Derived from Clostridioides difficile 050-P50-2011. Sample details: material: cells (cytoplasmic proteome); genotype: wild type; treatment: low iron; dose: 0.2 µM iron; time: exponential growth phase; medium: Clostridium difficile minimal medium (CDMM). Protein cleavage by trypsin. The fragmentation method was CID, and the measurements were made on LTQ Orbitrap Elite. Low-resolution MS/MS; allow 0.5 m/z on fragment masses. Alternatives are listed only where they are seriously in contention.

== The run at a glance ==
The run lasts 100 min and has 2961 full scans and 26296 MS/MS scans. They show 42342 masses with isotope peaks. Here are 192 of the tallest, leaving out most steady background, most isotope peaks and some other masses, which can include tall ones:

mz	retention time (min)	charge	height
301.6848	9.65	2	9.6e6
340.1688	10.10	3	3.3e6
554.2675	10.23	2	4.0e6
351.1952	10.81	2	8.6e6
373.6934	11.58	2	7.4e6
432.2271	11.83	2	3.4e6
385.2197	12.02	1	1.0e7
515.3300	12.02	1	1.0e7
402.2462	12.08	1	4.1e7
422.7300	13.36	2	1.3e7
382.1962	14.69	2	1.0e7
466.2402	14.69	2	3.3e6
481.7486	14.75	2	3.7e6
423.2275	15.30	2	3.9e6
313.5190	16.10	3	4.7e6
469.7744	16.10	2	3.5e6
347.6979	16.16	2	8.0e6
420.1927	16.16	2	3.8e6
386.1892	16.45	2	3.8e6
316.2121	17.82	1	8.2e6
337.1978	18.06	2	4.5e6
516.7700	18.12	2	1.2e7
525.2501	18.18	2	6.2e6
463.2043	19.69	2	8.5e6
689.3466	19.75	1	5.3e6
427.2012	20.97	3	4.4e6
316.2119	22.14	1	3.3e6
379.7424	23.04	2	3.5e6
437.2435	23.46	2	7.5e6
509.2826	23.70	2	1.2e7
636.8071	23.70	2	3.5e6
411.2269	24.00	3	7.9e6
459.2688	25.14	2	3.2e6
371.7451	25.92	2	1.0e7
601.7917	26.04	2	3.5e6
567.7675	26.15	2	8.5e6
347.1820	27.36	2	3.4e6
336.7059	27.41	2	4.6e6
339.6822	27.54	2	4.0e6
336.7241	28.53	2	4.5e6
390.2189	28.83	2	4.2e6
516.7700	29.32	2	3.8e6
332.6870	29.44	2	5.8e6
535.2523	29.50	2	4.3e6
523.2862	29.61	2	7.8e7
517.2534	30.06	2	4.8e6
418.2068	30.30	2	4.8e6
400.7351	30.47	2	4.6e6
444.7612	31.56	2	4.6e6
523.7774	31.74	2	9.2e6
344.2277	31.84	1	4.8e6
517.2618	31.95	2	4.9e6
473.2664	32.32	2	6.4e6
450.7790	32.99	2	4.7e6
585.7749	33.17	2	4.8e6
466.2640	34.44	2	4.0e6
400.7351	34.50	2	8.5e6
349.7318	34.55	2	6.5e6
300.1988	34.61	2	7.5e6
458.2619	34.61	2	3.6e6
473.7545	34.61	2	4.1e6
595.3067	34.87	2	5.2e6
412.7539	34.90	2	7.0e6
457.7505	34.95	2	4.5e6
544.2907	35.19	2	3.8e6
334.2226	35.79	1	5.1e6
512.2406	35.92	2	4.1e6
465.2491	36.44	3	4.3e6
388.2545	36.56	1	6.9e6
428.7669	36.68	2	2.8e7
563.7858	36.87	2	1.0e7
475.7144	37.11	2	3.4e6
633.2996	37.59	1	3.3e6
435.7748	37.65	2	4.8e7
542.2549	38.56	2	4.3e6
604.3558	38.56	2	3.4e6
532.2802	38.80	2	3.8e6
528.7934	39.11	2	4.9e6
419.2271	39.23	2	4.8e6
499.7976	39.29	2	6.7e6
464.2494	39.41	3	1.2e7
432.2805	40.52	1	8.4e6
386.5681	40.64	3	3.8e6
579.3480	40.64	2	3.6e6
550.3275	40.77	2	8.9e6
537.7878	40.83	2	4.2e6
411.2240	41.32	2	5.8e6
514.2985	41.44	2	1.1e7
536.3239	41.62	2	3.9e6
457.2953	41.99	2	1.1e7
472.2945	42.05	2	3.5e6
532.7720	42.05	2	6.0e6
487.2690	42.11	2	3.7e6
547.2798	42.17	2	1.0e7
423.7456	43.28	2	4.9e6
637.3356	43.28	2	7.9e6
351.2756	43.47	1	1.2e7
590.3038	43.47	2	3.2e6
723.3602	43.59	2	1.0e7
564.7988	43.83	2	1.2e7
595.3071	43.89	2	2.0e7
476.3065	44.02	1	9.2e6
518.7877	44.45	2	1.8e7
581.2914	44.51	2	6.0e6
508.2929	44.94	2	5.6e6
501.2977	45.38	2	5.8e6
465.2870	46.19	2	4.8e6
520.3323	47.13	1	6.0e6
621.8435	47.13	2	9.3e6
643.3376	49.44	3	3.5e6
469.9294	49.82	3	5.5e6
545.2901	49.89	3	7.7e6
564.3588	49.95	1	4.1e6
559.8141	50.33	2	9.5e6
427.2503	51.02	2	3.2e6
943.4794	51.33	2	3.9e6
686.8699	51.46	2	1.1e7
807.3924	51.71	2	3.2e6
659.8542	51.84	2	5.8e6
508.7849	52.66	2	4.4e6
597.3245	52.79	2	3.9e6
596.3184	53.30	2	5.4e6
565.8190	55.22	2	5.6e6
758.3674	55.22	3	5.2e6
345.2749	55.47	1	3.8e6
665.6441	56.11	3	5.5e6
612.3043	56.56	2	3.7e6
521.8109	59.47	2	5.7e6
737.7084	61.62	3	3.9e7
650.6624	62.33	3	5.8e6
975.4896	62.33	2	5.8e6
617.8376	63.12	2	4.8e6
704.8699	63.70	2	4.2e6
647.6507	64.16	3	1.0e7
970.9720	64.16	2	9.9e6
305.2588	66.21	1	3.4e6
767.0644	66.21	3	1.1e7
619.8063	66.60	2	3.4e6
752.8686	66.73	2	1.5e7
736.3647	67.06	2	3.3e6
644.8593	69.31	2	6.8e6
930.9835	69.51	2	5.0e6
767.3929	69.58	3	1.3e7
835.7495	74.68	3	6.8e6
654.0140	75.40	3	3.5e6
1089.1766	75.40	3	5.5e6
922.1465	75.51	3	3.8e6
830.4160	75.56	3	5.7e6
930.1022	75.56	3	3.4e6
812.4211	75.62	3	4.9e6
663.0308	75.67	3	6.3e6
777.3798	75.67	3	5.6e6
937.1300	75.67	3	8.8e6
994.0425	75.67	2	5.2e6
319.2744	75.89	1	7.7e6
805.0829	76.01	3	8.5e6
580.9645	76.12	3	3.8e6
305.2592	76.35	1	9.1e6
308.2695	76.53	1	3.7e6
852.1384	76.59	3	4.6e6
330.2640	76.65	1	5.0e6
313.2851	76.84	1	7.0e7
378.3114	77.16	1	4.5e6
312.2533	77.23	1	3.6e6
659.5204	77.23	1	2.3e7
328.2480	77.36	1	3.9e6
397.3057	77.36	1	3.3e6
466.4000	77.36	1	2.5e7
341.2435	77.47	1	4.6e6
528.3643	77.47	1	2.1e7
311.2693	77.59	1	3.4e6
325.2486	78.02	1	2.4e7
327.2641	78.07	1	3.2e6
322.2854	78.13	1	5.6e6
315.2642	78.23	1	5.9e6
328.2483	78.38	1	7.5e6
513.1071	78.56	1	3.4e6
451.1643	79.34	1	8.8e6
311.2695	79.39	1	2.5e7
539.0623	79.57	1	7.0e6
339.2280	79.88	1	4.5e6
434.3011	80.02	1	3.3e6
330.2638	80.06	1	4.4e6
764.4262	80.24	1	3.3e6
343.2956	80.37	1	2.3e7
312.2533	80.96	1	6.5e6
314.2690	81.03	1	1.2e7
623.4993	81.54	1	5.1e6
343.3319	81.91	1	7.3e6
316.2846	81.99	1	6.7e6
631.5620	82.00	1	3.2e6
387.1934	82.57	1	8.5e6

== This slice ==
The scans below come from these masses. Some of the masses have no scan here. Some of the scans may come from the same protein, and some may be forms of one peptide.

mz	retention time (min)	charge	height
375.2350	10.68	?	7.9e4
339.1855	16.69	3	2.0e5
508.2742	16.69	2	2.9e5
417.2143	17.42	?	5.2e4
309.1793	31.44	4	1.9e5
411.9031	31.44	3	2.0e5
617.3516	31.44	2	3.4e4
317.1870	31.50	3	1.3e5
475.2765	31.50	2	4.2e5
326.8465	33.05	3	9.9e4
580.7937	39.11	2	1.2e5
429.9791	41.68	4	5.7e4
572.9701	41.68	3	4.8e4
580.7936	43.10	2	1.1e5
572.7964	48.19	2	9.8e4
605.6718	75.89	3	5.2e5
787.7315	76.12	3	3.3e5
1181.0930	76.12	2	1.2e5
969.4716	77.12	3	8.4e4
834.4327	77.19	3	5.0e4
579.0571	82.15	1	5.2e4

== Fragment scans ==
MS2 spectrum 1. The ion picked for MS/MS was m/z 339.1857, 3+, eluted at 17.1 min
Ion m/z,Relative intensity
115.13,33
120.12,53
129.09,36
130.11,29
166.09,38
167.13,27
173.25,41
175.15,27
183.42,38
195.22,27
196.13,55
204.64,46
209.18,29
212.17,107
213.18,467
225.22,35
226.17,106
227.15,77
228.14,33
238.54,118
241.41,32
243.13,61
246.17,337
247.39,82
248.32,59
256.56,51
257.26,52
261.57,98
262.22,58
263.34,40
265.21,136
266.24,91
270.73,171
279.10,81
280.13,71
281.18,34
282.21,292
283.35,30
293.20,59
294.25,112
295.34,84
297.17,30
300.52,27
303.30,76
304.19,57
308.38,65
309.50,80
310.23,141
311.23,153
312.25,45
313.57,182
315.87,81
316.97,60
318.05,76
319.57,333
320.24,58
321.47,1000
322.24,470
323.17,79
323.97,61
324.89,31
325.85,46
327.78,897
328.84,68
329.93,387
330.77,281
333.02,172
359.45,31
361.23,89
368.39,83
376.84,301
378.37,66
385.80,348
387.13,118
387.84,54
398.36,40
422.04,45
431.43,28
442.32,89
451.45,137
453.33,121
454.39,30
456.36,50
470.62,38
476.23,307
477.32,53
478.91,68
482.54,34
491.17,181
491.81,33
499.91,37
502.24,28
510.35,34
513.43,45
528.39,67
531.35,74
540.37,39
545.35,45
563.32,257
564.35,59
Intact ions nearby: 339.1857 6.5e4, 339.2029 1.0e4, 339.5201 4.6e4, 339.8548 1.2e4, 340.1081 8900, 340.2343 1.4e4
Call: NKPLSDDVK
Confidence: 99%
Protein: ATP-dependent zinc metalloprotease FtsH (ftsH_3, A0A160X5H7)
Ions assigned:
246.17 → y2 +VK
361.23 → y3 +D
476.23 → y4 +D
238.54 → y4^2+
563.32 → y5 +S
282.21 → y5^2+
387.13 → y7^2+ +PL
451.45 → y8^2+ +K
243.13 → b2 +NK
453.33 → b4 +PL
540.37 → b5 +S
270.73 → b5^2+
385.80 → b7^2+ +DD
226.17 → b2-NH3
376.84 → b7-H2O^2+
454.39 → b4 iso1
477.32 → y4 iso1
564.35 → y5 iso1

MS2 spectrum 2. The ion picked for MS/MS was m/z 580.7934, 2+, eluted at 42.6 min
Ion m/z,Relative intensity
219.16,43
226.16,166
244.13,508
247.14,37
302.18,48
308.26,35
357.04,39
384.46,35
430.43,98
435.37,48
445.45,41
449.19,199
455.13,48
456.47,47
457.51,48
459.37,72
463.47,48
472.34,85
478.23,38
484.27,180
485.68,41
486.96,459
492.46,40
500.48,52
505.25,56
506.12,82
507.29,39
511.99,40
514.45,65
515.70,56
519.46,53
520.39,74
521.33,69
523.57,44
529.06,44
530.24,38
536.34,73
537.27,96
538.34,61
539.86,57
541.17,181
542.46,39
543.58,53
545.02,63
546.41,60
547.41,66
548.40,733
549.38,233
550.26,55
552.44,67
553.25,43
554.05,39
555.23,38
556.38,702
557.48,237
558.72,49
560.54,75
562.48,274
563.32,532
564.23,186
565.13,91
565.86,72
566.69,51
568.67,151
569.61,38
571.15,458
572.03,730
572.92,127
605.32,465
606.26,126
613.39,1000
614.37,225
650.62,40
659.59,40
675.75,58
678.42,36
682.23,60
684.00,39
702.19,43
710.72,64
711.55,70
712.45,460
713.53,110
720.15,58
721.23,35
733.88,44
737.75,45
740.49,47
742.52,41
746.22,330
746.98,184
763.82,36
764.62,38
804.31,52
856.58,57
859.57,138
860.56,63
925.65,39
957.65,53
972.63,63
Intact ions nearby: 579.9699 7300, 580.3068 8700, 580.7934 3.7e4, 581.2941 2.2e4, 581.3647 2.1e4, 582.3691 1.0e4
Call: GMLM(ox)VGPPGTGK
Confidence: 99%
Protein: ATP-dependent zinc metalloprotease FtsH (ftsH_3, A0A160X5H7)
Ions assigned:
459.37 → y5
556.38 → y6 +P
613.39 → y7 +G
712.45 → y8 +V
859.57 → y9 +M(ox)
430.43 → y9^2+
972.63 → y10 +L
486.96 → y10^2+
302.18 → b3 +GML
449.19 → b4 +M(ox)
548.40 → b5 +V
605.32 → b6 +G
520.39 → a5
572.03 → precursor-H2O^2+
549.38 → b5 iso1
557.48 → y6 iso1
606.26 → b6 iso1
614.37 → y7 iso1
713.53 → y8 iso1
860.56 → y9 iso1

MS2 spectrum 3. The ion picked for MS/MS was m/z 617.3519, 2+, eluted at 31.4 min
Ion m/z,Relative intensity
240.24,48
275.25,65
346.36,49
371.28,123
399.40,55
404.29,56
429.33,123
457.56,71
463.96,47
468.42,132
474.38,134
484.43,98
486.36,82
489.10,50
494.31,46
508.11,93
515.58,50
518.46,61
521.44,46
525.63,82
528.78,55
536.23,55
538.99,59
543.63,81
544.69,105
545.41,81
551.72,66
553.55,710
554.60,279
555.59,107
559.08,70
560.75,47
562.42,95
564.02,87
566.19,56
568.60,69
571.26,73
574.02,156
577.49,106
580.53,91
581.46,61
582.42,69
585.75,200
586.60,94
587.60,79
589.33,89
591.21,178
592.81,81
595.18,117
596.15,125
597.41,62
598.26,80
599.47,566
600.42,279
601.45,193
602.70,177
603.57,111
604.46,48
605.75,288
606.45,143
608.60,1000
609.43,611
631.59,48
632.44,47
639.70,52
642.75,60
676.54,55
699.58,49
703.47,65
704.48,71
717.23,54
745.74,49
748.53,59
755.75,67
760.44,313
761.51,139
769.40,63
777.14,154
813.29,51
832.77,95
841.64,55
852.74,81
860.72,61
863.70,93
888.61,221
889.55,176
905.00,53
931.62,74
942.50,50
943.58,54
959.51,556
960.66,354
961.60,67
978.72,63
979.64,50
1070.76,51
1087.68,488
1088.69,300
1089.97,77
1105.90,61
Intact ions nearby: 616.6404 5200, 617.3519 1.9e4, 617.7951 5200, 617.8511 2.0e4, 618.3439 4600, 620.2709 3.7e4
Call: VRDLFEQAKK
Confidence: 99%
Protein: ATP-dependent zinc metalloprotease FtsH (ftsH_3, A0A160X5H7)
Ions assigned:
275.25 → y2 +KK
346.36 → y3 +A
474.38 → y4 +Q
863.70 → y7 +LFE
371.28 → b3 +VRD
484.43 → b4 +L
760.44 → b6 +FE
888.61 → b7 +Q
959.51 → b8 +A
1087.68 → b9 +K
942.50 → b8-NH3
608.60 → precursor-H2O^2+
761.51 → b6 iso1
960.66 → b8 iso1
1088.69 → b9 iso1

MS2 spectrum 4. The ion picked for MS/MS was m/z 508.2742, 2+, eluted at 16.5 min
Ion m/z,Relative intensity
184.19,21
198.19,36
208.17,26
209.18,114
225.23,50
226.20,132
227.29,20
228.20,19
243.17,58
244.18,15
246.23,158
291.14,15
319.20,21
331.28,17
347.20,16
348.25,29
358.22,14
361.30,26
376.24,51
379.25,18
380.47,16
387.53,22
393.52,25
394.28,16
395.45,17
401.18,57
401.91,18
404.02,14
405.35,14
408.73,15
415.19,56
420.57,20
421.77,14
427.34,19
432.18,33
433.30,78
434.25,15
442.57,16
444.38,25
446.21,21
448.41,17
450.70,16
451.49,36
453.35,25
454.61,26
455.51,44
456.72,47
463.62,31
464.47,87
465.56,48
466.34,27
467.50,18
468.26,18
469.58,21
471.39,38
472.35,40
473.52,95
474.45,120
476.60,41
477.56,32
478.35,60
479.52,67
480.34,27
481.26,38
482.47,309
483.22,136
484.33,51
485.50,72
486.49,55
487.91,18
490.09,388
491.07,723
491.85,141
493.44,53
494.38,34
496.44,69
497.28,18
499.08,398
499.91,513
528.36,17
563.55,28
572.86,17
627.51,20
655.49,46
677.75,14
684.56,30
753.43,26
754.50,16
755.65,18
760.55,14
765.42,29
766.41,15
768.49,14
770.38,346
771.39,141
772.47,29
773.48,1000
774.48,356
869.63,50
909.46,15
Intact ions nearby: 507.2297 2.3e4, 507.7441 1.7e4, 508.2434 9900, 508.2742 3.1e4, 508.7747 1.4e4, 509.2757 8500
The same neutral mass as scan 1, at another charge. Shared peaks include that scan's b2, b4, y2 and y3.
Call: NKPLSDDVK
Confidence: 99%
Protein: ATP-dependent zinc metalloprotease FtsH (ftsH_3, A0A160X5H7)
Ions assigned:
246.23 → y2 +VK
361.30 → y3 +D
773.48 → y7
243.17 → b2 +NK
453.35 → b4 +PL
655.49 → b6 +SD
770.38 → b7 +D
225.23 → b2-H2O
226.20 → b2-NH3
753.43 → b7-NH3
499.08 → precursor-H2O^2+
754.50 → b7-NH3 iso1
771.39 → b7 iso1
774.48 → y7 iso1

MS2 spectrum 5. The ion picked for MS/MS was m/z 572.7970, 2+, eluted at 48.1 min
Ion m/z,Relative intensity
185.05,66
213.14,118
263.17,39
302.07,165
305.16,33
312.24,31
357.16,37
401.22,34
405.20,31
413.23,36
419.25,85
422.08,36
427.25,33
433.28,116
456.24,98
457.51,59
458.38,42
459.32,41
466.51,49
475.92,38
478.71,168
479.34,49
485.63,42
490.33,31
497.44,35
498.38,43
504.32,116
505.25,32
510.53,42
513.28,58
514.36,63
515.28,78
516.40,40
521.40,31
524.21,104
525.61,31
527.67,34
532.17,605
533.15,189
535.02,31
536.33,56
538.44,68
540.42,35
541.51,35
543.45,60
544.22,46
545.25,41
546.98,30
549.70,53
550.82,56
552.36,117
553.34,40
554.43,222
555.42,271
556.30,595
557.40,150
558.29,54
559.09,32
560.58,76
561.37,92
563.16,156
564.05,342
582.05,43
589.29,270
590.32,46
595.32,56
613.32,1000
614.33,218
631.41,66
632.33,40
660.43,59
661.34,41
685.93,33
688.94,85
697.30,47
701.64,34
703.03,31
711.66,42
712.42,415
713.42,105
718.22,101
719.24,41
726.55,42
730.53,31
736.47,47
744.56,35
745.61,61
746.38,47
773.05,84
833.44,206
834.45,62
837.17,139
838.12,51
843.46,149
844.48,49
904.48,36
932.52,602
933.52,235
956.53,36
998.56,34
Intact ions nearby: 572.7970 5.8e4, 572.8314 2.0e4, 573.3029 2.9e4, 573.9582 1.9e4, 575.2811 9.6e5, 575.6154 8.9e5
Relative to scan 2, the neutral mass is about 15.99 Da lighter. The peaks in common include that scan's b3, y6, y7 and y8. Shifted by that mass: that scan's b4 to 433.28, b5 to 532.17, b6 to 589.29, y9 to 843.46, y10 to 956.53.
Call: GMLMVGPPGTGK
Confidence: 99%
Protein: ATP-dependent zinc metalloprotease FtsH (ftsH_3, A0A160X5H7)
Ions assigned:
305.16 → y3 +TGK
556.30 → y6 +PPG
613.32 → y7 +G
712.42 → y8 +V
843.46 → y9 +M
956.53 → y10 +L
478.71 → y10^2+
302.07 → b3 +GML
433.28 → b4 +M
532.17 → b5 +V
589.29 → b6 +G
998.56 → b11
595.32 → y7-H2O
405.20 → a4
504.32 → a5
564.05 → precursor-H2O^2+
533.15 → b5 iso1
557.40 → y6 iso1
590.32 → b6 iso1
614.33 → y7 iso1
713.42 → y8 iso1
844.48 → y9 iso1

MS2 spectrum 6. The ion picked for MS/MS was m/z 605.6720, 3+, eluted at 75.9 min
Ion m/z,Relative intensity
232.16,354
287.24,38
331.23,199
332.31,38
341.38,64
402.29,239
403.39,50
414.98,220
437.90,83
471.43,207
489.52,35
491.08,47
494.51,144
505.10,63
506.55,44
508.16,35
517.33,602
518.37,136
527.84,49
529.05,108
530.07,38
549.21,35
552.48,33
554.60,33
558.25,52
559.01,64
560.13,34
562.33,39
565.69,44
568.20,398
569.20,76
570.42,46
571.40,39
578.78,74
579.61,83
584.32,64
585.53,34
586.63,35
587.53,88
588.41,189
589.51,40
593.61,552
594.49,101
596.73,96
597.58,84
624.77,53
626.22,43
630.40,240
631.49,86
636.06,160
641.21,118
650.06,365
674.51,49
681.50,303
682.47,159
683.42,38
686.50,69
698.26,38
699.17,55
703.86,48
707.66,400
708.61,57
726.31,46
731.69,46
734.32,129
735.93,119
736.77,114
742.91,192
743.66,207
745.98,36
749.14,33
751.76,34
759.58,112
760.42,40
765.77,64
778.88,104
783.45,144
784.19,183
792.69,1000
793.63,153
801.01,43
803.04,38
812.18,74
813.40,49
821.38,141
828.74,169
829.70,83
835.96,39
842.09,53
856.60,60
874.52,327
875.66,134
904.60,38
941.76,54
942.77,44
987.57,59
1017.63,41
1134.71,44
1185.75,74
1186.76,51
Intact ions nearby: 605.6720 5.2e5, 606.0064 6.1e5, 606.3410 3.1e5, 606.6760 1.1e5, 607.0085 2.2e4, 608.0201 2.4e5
Call: KSAPAIIFIDEIDAVGR
Confidence: 99%
Protein: ATP-dependent zinc metalloprotease FtsH (ftsH_3, A0A160X5H7)
Ions assigned:
232.16 → y2 +GR
331.23 → y3 +V
402.29 → y4 +A
517.33 → y5 +D
630.40 → y6 +I
759.58 → y7 +E
874.52 → y8 +D
437.90 → y8^2+
987.57 → y9 +I
494.51 → y9^2+
1134.71 → y10 +F
568.20 → y10^2+
287.24 → b3 +KSA
681.50 → b7
414.98 → b8^2+ +F
941.76 → b9 +I
471.43 → b9^2+
529.05 → b10^2+ +D
1185.75 → b11 +E
593.61 → b11^2+
650.06 → b12^2+ +I
707.66 → b13^2+ +D
742.91 → b14^2+ +A
792.69 → b15^2+ +V
821.38 → b16^2+ +G
783.45 → b15-H2O^2+
403.39 → y4 iso1
518.37 → y5 iso1
631.49 → y6 iso1
682.47 → b7 iso1
760.42 → y7 iso1
875.66 → y8 iso1
1186.76 → b11 iso1

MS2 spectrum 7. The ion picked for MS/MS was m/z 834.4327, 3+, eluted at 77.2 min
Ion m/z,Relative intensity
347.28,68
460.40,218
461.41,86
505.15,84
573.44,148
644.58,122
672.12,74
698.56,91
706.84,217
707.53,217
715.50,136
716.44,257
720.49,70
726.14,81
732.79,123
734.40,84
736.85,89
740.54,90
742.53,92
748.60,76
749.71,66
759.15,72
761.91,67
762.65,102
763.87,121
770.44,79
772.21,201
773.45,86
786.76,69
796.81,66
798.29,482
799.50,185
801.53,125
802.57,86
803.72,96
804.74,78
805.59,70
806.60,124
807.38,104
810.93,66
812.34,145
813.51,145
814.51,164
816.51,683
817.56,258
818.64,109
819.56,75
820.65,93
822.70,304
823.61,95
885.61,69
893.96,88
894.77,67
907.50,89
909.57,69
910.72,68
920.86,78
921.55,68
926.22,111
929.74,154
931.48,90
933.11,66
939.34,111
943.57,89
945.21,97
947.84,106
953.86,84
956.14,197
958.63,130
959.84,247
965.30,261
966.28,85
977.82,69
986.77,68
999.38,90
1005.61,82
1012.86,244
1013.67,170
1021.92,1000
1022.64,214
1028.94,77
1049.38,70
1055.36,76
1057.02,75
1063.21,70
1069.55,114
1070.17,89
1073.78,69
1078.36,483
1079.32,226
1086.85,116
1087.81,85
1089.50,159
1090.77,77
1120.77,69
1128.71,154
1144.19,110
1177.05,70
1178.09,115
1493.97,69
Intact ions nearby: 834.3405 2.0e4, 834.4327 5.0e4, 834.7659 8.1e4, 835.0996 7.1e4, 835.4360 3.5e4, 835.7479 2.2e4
Call: RTPGFTPADIENLMNEAAILTAR
Confidence: 99%
Protein: ATP-dependent zinc metalloprotease FtsH (ftsH_3, A0A160X5H7)
Ions assigned:
347.28 → y3 +TAR
460.40 → y4 +L
573.44 → y5 +I
644.58 → y6 +A
715.50 → y7 +A
958.63 → y9 +NE
1089.50 → y10 +M
921.55 → y17^2+
943.57 → b9
706.84 → b13^2+
893.96 → b16^2+ +MNE
929.74 → b17^2+ +A
965.30 → b18^2+ +A
1021.92 → b19^2+ +I
1078.36 → b20^2+ +L
1128.71 → b21^2+ +T
820.65 → b15-H2O^2+
956.14 → b18-H2O^2+
461.41 → y4 iso1

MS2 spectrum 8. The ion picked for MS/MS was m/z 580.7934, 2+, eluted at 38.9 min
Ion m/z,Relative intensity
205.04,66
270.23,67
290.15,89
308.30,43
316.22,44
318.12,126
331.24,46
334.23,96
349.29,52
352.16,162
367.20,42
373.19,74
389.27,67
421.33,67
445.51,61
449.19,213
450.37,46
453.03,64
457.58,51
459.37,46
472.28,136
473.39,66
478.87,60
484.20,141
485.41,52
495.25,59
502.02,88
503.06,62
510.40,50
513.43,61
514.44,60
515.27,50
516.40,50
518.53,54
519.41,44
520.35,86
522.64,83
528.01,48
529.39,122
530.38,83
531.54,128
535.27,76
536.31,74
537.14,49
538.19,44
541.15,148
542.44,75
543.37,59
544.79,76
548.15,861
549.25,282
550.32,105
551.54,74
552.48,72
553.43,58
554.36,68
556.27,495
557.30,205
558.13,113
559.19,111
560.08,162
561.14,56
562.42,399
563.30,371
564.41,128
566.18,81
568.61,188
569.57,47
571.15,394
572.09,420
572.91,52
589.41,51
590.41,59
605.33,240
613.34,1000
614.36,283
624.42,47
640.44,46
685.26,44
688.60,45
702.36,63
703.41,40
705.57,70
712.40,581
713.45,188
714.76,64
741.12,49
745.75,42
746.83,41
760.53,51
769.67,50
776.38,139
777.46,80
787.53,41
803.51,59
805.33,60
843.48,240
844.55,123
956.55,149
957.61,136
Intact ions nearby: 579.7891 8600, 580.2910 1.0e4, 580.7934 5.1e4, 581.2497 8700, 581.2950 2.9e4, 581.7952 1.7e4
The same precursor as scan 2, but 4 min earlier. A modification may sit on another residue here, which would move the fragments between the two sites. Shared peaks include scan 2's b4, b5, b6, y5, y6, y7 and y8.
Call: GM(ox)LMVGPPGTGK
Confidence: 99%
Protein: ATP-dependent zinc metalloprotease FtsH (ftsH_3, A0A160X5H7)
Ions assigned:
459.37 → y5
556.27 → y6 +P
613.34 → y7 +G
712.40 → y8 +V
843.48 → y9 +M
956.55 → y10 +L
205.04 → b2 +GM(ox)
318.12 → b3 +L
449.19 → b4 +M
548.15 → b5 +V
605.33 → b6 +G
702.36 → b7 +P
290.15 → a3
520.35 → a5
572.09 → precursor-H2O^2+
450.37 → b4 iso1
549.25 → b5 iso1
557.30 → y6 iso1
614.36 → y7 iso1
713.45 → y8 iso1
844.55 → y9 iso1

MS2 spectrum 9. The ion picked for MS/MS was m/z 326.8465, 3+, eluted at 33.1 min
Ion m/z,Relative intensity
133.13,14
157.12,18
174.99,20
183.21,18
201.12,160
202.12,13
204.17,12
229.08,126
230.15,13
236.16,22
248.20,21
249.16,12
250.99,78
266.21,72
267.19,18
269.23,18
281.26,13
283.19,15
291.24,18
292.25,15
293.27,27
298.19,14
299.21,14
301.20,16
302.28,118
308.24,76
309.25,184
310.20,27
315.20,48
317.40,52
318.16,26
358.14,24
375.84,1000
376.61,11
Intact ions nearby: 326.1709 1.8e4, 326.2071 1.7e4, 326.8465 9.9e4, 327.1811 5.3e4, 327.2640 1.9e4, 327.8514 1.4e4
Call: DLFEQAKK
Confidence: 45%
Protein: ATP-dependent zinc metalloprotease FtsH (ftsH_3, A0A160X5H7), if the peptide is right
Ions assigned:
302.28 → y5^2+
375.84 → y6^2+ +F
229.08 → b2 +DL
358.14 → b3-H2O
201.12 → a2

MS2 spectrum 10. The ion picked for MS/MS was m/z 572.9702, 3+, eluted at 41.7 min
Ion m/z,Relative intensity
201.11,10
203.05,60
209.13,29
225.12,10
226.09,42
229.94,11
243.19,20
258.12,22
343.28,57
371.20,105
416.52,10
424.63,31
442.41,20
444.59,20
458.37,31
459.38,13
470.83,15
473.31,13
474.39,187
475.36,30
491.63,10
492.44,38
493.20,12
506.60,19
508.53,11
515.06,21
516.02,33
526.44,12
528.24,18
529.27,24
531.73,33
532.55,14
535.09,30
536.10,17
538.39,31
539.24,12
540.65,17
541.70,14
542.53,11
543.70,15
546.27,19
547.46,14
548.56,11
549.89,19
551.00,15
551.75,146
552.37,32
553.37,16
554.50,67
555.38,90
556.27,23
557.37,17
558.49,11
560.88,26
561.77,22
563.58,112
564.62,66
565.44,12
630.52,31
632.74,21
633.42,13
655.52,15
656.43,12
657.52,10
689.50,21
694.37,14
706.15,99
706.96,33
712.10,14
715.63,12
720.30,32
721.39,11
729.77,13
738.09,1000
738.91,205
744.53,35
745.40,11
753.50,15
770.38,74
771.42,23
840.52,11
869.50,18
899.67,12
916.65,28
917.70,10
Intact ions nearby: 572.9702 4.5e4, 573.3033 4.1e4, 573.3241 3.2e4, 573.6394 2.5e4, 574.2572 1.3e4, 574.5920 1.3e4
Relative to scan 1, this peptide measures about 701.35 Da heavier. Shared peaks include scan 1's b2. Moved by the same mass, divided by the ion's charge: that scan's y5^2+ to 632.74 (y11^2+ here), y7^2+ to 738.09 (y13^2+ here).
Call: NKPLSDDVKM(ox)DVLAR
Confidence: 99%
Protein: ATP-dependent zinc metalloprotease FtsH (ftsH_3, A0A160X5H7)
Ions assigned:
458.37 → y4
720.30 → y6 +M(ox)D
474.39 → y8^2+ +VK
531.73 → y9^2+ +D
632.74 → y11^2+ +SD
689.50 → y12^2+ +L
738.09 → y13^2+ +P
243.19 → b2 +NK
770.38 → b7
630.52 → b11^2+
555.38 → y5-H2O
226.09 → b2-NH3
459.38 → y4 iso1
721.39 → y6 iso1
771.42 → b7 iso1

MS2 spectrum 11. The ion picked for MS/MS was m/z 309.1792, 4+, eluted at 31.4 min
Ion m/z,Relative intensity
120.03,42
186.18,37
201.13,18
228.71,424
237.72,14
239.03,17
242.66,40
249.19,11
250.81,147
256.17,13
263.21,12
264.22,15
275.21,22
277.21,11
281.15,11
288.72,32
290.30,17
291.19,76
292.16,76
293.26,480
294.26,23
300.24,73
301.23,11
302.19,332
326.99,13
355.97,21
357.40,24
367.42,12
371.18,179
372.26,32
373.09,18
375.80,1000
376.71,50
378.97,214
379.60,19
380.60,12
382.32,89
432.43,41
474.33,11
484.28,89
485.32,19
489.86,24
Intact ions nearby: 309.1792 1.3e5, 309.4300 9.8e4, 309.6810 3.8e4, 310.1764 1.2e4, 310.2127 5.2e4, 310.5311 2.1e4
The same neutral mass as scan 3, in a different charge state and at about the same time. Shared peaks include that scan's b3, b4 and y2.
Call: VRDLFEQAKK
Confidence: 99%
Protein: ATP-dependent zinc metalloprotease FtsH (ftsH_3, A0A160X5H7)
Ions assigned:
275.21 → y2 +KK
302.19 → y5^2+ +EQA
375.80 → y6^2+ +F
250.81 → y6^3+
432.43 → y7^2+ +L
489.86 → y8^2+ +D
378.97 → y9^3+ +R
371.18 → b3 +VRD
186.18 → b3^2+
484.28 → b4 +L
242.66 → b4^2+
293.26 → y5-H2O^2+
120.03 → Imm-F
372.26 → b3 iso1
485.32 → b4 iso1

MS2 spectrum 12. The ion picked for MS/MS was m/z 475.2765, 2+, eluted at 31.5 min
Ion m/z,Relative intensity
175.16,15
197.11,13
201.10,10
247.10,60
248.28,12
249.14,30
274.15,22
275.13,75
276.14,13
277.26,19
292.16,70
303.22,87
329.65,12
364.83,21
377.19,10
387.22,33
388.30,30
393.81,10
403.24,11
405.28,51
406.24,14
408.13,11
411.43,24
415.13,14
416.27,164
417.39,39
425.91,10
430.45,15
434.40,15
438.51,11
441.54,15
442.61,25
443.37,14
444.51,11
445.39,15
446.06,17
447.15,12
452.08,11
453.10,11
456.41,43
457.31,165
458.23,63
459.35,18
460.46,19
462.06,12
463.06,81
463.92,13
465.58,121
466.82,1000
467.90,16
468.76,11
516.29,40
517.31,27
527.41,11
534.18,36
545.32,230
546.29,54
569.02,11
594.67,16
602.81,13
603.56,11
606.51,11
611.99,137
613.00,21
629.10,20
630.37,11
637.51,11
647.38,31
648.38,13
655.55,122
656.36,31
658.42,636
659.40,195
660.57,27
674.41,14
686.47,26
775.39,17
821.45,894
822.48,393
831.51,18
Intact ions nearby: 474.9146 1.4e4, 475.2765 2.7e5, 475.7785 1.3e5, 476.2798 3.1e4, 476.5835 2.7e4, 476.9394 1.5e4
Call: KYIELGAR
Confidence: 99%
Protein: ATP-dependent zinc metalloprotease FtsH (ftsH_3, A0A160X5H7)
Ions assigned:
303.22 → y3 +GAR
416.27 → y4 +L
545.32 → y5 +E
658.42 → y6 +I
821.45 → y7 +Y
411.43 → y7^2+
292.16 → b2 +KY
405.28 → b3 +I
534.18 → b4 +E
647.38 → b5 +L
274.15 → b2-H2O
275.13 → b2-NH3
387.22 → b3-H2O
516.29 → b4-H2O
686.47 → b6-H2O
406.24 → b3 iso1
417.39 → y4 iso1
546.29 → y5 iso1
648.38 → b5 iso1
659.40 → y6 iso1
822.48 → y7 iso1

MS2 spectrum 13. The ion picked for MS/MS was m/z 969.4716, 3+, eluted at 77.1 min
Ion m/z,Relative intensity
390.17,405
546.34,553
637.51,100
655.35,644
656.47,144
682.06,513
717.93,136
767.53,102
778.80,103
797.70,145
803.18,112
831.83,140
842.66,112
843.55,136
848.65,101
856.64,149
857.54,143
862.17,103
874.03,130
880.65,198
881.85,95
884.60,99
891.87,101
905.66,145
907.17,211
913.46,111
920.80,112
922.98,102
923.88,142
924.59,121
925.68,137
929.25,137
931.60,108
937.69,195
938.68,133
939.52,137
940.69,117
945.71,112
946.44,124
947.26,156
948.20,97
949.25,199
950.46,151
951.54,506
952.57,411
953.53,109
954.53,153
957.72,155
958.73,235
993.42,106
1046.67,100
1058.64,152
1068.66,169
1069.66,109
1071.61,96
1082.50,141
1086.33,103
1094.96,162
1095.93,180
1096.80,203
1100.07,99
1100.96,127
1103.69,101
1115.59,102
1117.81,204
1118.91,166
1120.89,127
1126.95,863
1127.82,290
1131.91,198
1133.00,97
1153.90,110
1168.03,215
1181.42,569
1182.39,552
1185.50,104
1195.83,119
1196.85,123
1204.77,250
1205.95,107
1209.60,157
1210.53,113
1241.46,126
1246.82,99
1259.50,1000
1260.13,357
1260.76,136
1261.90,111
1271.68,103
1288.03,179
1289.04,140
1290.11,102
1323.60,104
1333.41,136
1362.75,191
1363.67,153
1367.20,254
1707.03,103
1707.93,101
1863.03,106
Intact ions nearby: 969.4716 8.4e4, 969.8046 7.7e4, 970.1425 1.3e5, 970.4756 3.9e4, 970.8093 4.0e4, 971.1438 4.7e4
Call: AVAGEAGVPFFSISGSDFVEM(ox)FVGVGASR
Confidence: 90%
Protein: ATP-dependent zinc metalloprotease FtsH (ftsH_3, A0A160X5H7)
Ions assigned:
390.17 → y4
546.34 → y6 +GV
939.52 → y9 +M(ox)FV
1068.66 → y10 +E
1126.95 → y21^2+
1204.77 → y23^2+ +GV
1333.41 → y26^2+ +GEA
655.35 → b8
1046.67 → b11 +PFF
1246.82 → b13 +SI
1131.91 → b22^2+
1181.42 → b23^2+ +V
1209.60 → b24^2+ +G
1259.50 → b25^2+ +V
1115.59 → b12-H2O
656.47 → b8 iso1
1069.66 → y10 iso1

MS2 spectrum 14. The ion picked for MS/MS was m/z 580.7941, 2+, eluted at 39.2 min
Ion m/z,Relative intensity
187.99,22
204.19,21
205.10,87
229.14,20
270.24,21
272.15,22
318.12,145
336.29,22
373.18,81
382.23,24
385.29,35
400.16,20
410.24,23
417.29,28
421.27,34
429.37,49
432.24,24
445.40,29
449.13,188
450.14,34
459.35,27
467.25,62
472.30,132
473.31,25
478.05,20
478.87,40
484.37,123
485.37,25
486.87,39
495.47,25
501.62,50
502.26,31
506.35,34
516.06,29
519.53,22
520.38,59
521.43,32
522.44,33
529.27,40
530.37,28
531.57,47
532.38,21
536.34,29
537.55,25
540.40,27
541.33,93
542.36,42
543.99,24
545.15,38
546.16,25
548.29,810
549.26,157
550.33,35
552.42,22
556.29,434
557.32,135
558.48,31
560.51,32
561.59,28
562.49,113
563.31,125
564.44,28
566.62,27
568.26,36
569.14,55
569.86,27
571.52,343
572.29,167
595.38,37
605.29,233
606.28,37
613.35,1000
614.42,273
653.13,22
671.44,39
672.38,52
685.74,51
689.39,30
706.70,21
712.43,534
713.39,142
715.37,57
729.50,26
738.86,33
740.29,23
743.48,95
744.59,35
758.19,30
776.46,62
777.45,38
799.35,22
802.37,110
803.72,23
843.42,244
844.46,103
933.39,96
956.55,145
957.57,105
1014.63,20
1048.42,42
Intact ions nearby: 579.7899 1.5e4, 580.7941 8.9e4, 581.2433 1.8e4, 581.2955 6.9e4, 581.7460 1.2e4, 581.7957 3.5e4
Same precursor as scan 2, but 3 min earlier. A modification may sit on another residue here, which would move the fragments between the two sites. Recurring here: scan 2's b4, b5, b6, y5, y6, y7 and y8.
Call: GM(ox)LMVGPPGTGK
Confidence: 99%
Protein: ATP-dependent zinc metalloprotease FtsH (ftsH_3, A0A160X5H7)
Ions assigned:
204.19 → y2 +GK
459.35 → y5 +PGT
556.29 → y6 +P
613.35 → y7 +G
712.43 → y8 +V
843.42 → y9 +M
956.55 → y10 +L
205.10 → b2 +GM(ox)
318.12 → b3 +L
449.13 → b4 +M
548.29 → b5 +V
605.29 → b6 +G
799.35 → b8 +PP
595.38 → y7-H2O
421.27 → a4
520.38 → a5
571.52 → precursor-H2O^2+
450.14 → b4 iso1
549.26 → b5 iso1
557.32 → y6 iso1
606.28 → b6 iso1
614.42 → y7 iso1
713.39 → y8 iso1
844.46 → y9 iso1
957.57 → y10 iso1

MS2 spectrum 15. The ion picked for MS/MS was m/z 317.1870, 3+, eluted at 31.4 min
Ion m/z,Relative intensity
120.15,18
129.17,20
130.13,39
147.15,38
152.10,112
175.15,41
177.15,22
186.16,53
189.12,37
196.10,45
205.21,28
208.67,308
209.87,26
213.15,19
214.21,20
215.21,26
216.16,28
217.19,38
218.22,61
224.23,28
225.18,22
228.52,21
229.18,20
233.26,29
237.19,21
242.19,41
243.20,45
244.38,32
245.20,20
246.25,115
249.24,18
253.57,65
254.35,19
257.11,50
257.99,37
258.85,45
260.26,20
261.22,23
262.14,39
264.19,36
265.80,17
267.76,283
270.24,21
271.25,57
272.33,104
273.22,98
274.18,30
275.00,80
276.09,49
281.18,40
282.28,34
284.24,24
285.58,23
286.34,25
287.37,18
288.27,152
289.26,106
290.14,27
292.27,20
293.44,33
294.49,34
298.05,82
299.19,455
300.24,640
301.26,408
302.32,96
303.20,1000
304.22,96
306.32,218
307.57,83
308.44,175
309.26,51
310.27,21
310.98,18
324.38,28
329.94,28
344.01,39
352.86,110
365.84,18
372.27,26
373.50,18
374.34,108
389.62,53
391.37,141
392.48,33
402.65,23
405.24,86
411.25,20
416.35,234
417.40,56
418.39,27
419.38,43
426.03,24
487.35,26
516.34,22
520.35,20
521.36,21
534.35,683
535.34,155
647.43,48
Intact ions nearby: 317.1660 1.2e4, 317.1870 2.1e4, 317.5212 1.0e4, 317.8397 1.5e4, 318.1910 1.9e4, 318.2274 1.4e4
The same neutral mass as scan 12, in a different charge state and at about the same time. Shared peaks include that scan's b3, b4, b5, y3 and y4.
Call: KYIELGAR
Confidence: 99%
Protein: ATP-dependent zinc metalloprotease FtsH (ftsH_3, A0A160X5H7)
Ions assigned:
175.15 → y1 +R
246.25 → y2 +A
303.20 → y3 +G
152.10 → y3^2+
416.35 → y4 +L
208.67 → y4^2+
405.24 → b3 +KYI
534.35 → b4 +E
267.76 → b4^2+
647.43 → b5 +L
352.86 → b6^2+ +G
417.40 → y4 iso1
535.34 → b4 iso1

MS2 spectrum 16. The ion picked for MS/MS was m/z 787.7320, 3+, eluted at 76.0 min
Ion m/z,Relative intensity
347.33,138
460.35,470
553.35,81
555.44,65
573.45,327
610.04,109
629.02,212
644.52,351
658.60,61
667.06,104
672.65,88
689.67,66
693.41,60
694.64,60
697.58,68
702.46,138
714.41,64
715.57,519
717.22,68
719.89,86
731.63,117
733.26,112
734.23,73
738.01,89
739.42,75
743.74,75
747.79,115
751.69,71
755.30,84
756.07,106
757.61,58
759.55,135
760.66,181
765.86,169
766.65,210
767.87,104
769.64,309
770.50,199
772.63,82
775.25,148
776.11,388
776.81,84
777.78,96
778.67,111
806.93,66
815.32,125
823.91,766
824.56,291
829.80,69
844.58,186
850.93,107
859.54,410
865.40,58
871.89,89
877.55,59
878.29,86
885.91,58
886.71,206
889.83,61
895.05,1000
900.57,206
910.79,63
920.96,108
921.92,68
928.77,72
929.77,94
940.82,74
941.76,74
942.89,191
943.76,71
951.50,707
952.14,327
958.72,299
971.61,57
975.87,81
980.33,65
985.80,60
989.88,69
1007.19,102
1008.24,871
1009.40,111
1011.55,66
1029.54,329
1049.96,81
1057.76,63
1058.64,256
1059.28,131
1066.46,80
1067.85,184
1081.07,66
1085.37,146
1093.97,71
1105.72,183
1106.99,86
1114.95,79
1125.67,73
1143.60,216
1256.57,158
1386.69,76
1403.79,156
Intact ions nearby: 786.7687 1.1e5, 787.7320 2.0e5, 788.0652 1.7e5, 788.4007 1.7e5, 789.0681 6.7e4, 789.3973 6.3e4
Relative to scan 7, this peptide measures about 140.10 Da lighter. Shared peaks include scan 7's y3, y4, y5, y6, y7 and y9. Moved by the same mass, divided by the ion's charge: that scan's b16^2+ to 823.91 (b15^2+ here), b17^2+ to 859.54 (b16^2+ here), b18^2+ to 895.05 (b17^2+ here), b19^2+ to 951.50 (b18^2+ here), b20^2+ to 1008.24 (b19^2+ here).
Call: TPGFTPADIENLM(ox)NEAAILTAR
Confidence: 99%
Protein: ATP-dependent zinc metalloprotease FtsH (ftsH_3, A0A160X5H7)
Ions assigned:
347.33 → y3 +TAR
460.35 → y4 +L
573.45 → y5 +I
644.52 → y6 +A
715.57 → y7 +A
844.58 → y8 +E
958.72 → y9 +N
1105.72 → y10 +M(ox)
553.35 → y10^2+
610.04 → y11^2+ +L
667.06 → y12^2+ +N
731.63 → y13^2+ +E
929.77 → y17^2+
980.33 → y18^2+ +T
900.57 → b9
1029.54 → b10 +E
1143.60 → b11 +N
1256.57 → b12 +L
629.02 → b12^2+
1403.79 → b13 +M(ox)
702.46 → b13^2+
759.55 → b14^2+ +N
823.91 → b15^2+ +E
859.54 → b16^2+ +A
895.05 → b17^2+ +A
951.50 → b18^2+ +I
1008.24 → b19^2+ +L
1058.64 → b20^2+ +T
555.44 → y5-H2O
697.58 → y7-H2O
1011.55 → b10-H2O
1125.67 → b11-H2O
1386.69 → b13-NH3
693.41 → b13-H2O^2+

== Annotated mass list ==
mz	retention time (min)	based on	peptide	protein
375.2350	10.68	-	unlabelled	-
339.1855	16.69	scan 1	NKPLSDDVK	ATP-dependent zinc metalloprotease FtsH (A0A160X5H7)
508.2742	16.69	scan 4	NKPLSDDVK	ATP-dependent zinc metalloprotease FtsH (A0A160X5H7)
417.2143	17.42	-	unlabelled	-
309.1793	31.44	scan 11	VRDLFEQAKK	ATP-dependent zinc metalloprotease FtsH (A0A160X5H7)
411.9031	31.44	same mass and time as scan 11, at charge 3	VRDLFEQAKK	ATP-dependent zinc metalloprotease FtsH (A0A160X5H7)
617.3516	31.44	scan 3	VRDLFEQAKK	ATP-dependent zinc metalloprotease FtsH (A0A160X5H7)
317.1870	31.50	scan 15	KYIELGAR	ATP-dependent zinc metalloprotease FtsH (A0A160X5H7)
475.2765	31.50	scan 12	KYIELGAR	ATP-dependent zinc metalloprotease FtsH (A0A160X5H7)
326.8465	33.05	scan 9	DLFEQAKK (only a guess)	ATP-dependent zinc metalloprotease FtsH (A0A160X5H7), if the peptide is right
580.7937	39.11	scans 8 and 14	GM(ox)LMVGPPGTGK	ATP-dependent zinc metalloprotease FtsH (A0A160X5H7)
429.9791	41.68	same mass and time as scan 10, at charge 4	NKPLSDDVKM(ox)DVLAR	ATP-dependent zinc metalloprotease FtsH (A0A160X5H7)
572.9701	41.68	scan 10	NKPLSDDVKM(ox)DVLAR	ATP-dependent zinc metalloprotease FtsH (A0A160X5H7)
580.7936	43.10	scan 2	GMLM(ox)VGPPGTGK	ATP-dependent zinc metalloprotease FtsH (A0A160X5H7)
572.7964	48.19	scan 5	GMLMVGPPGTGK	ATP-dependent zinc metalloprotease FtsH (A0A160X5H7)
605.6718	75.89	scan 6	KSAPAIIFIDEIDAVGR	ATP-dependent zinc metalloprotease FtsH (A0A160X5H7)
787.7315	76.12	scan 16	TPGFTPADIENLM(ox)NEAAILTAR	ATP-dependent zinc metalloprotease FtsH (A0A160X5H7)
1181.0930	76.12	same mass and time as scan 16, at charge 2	TPGFTPADIENLM(ox)NEAAILTAR	ATP-dependent zinc metalloprotease FtsH (A0A160X5H7)
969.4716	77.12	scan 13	AVAGEAGVPFFSISGSDFVEM(ox)FVGVGASR	ATP-dependent zinc metalloprotease FtsH (A0A160X5H7)
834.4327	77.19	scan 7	RTPGFTPADIENLMNEAAILTAR	ATP-dependent zinc metalloprotease FtsH (A0A160X5H7)
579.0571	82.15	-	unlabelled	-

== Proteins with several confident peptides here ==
- Scans 1, 2, 3, 4, 5, 6, 7, 8, 10, 11, 12, 13, 14, 15 and 16: 9 peptides of ATP-dependent zinc metalloprotease FtsH (ftsH_3, A0A160X5H7). These scans cover residues 187-194, 198-209, 215-269 and 348-385 of its 656 residues. Scan 9 may belong here too.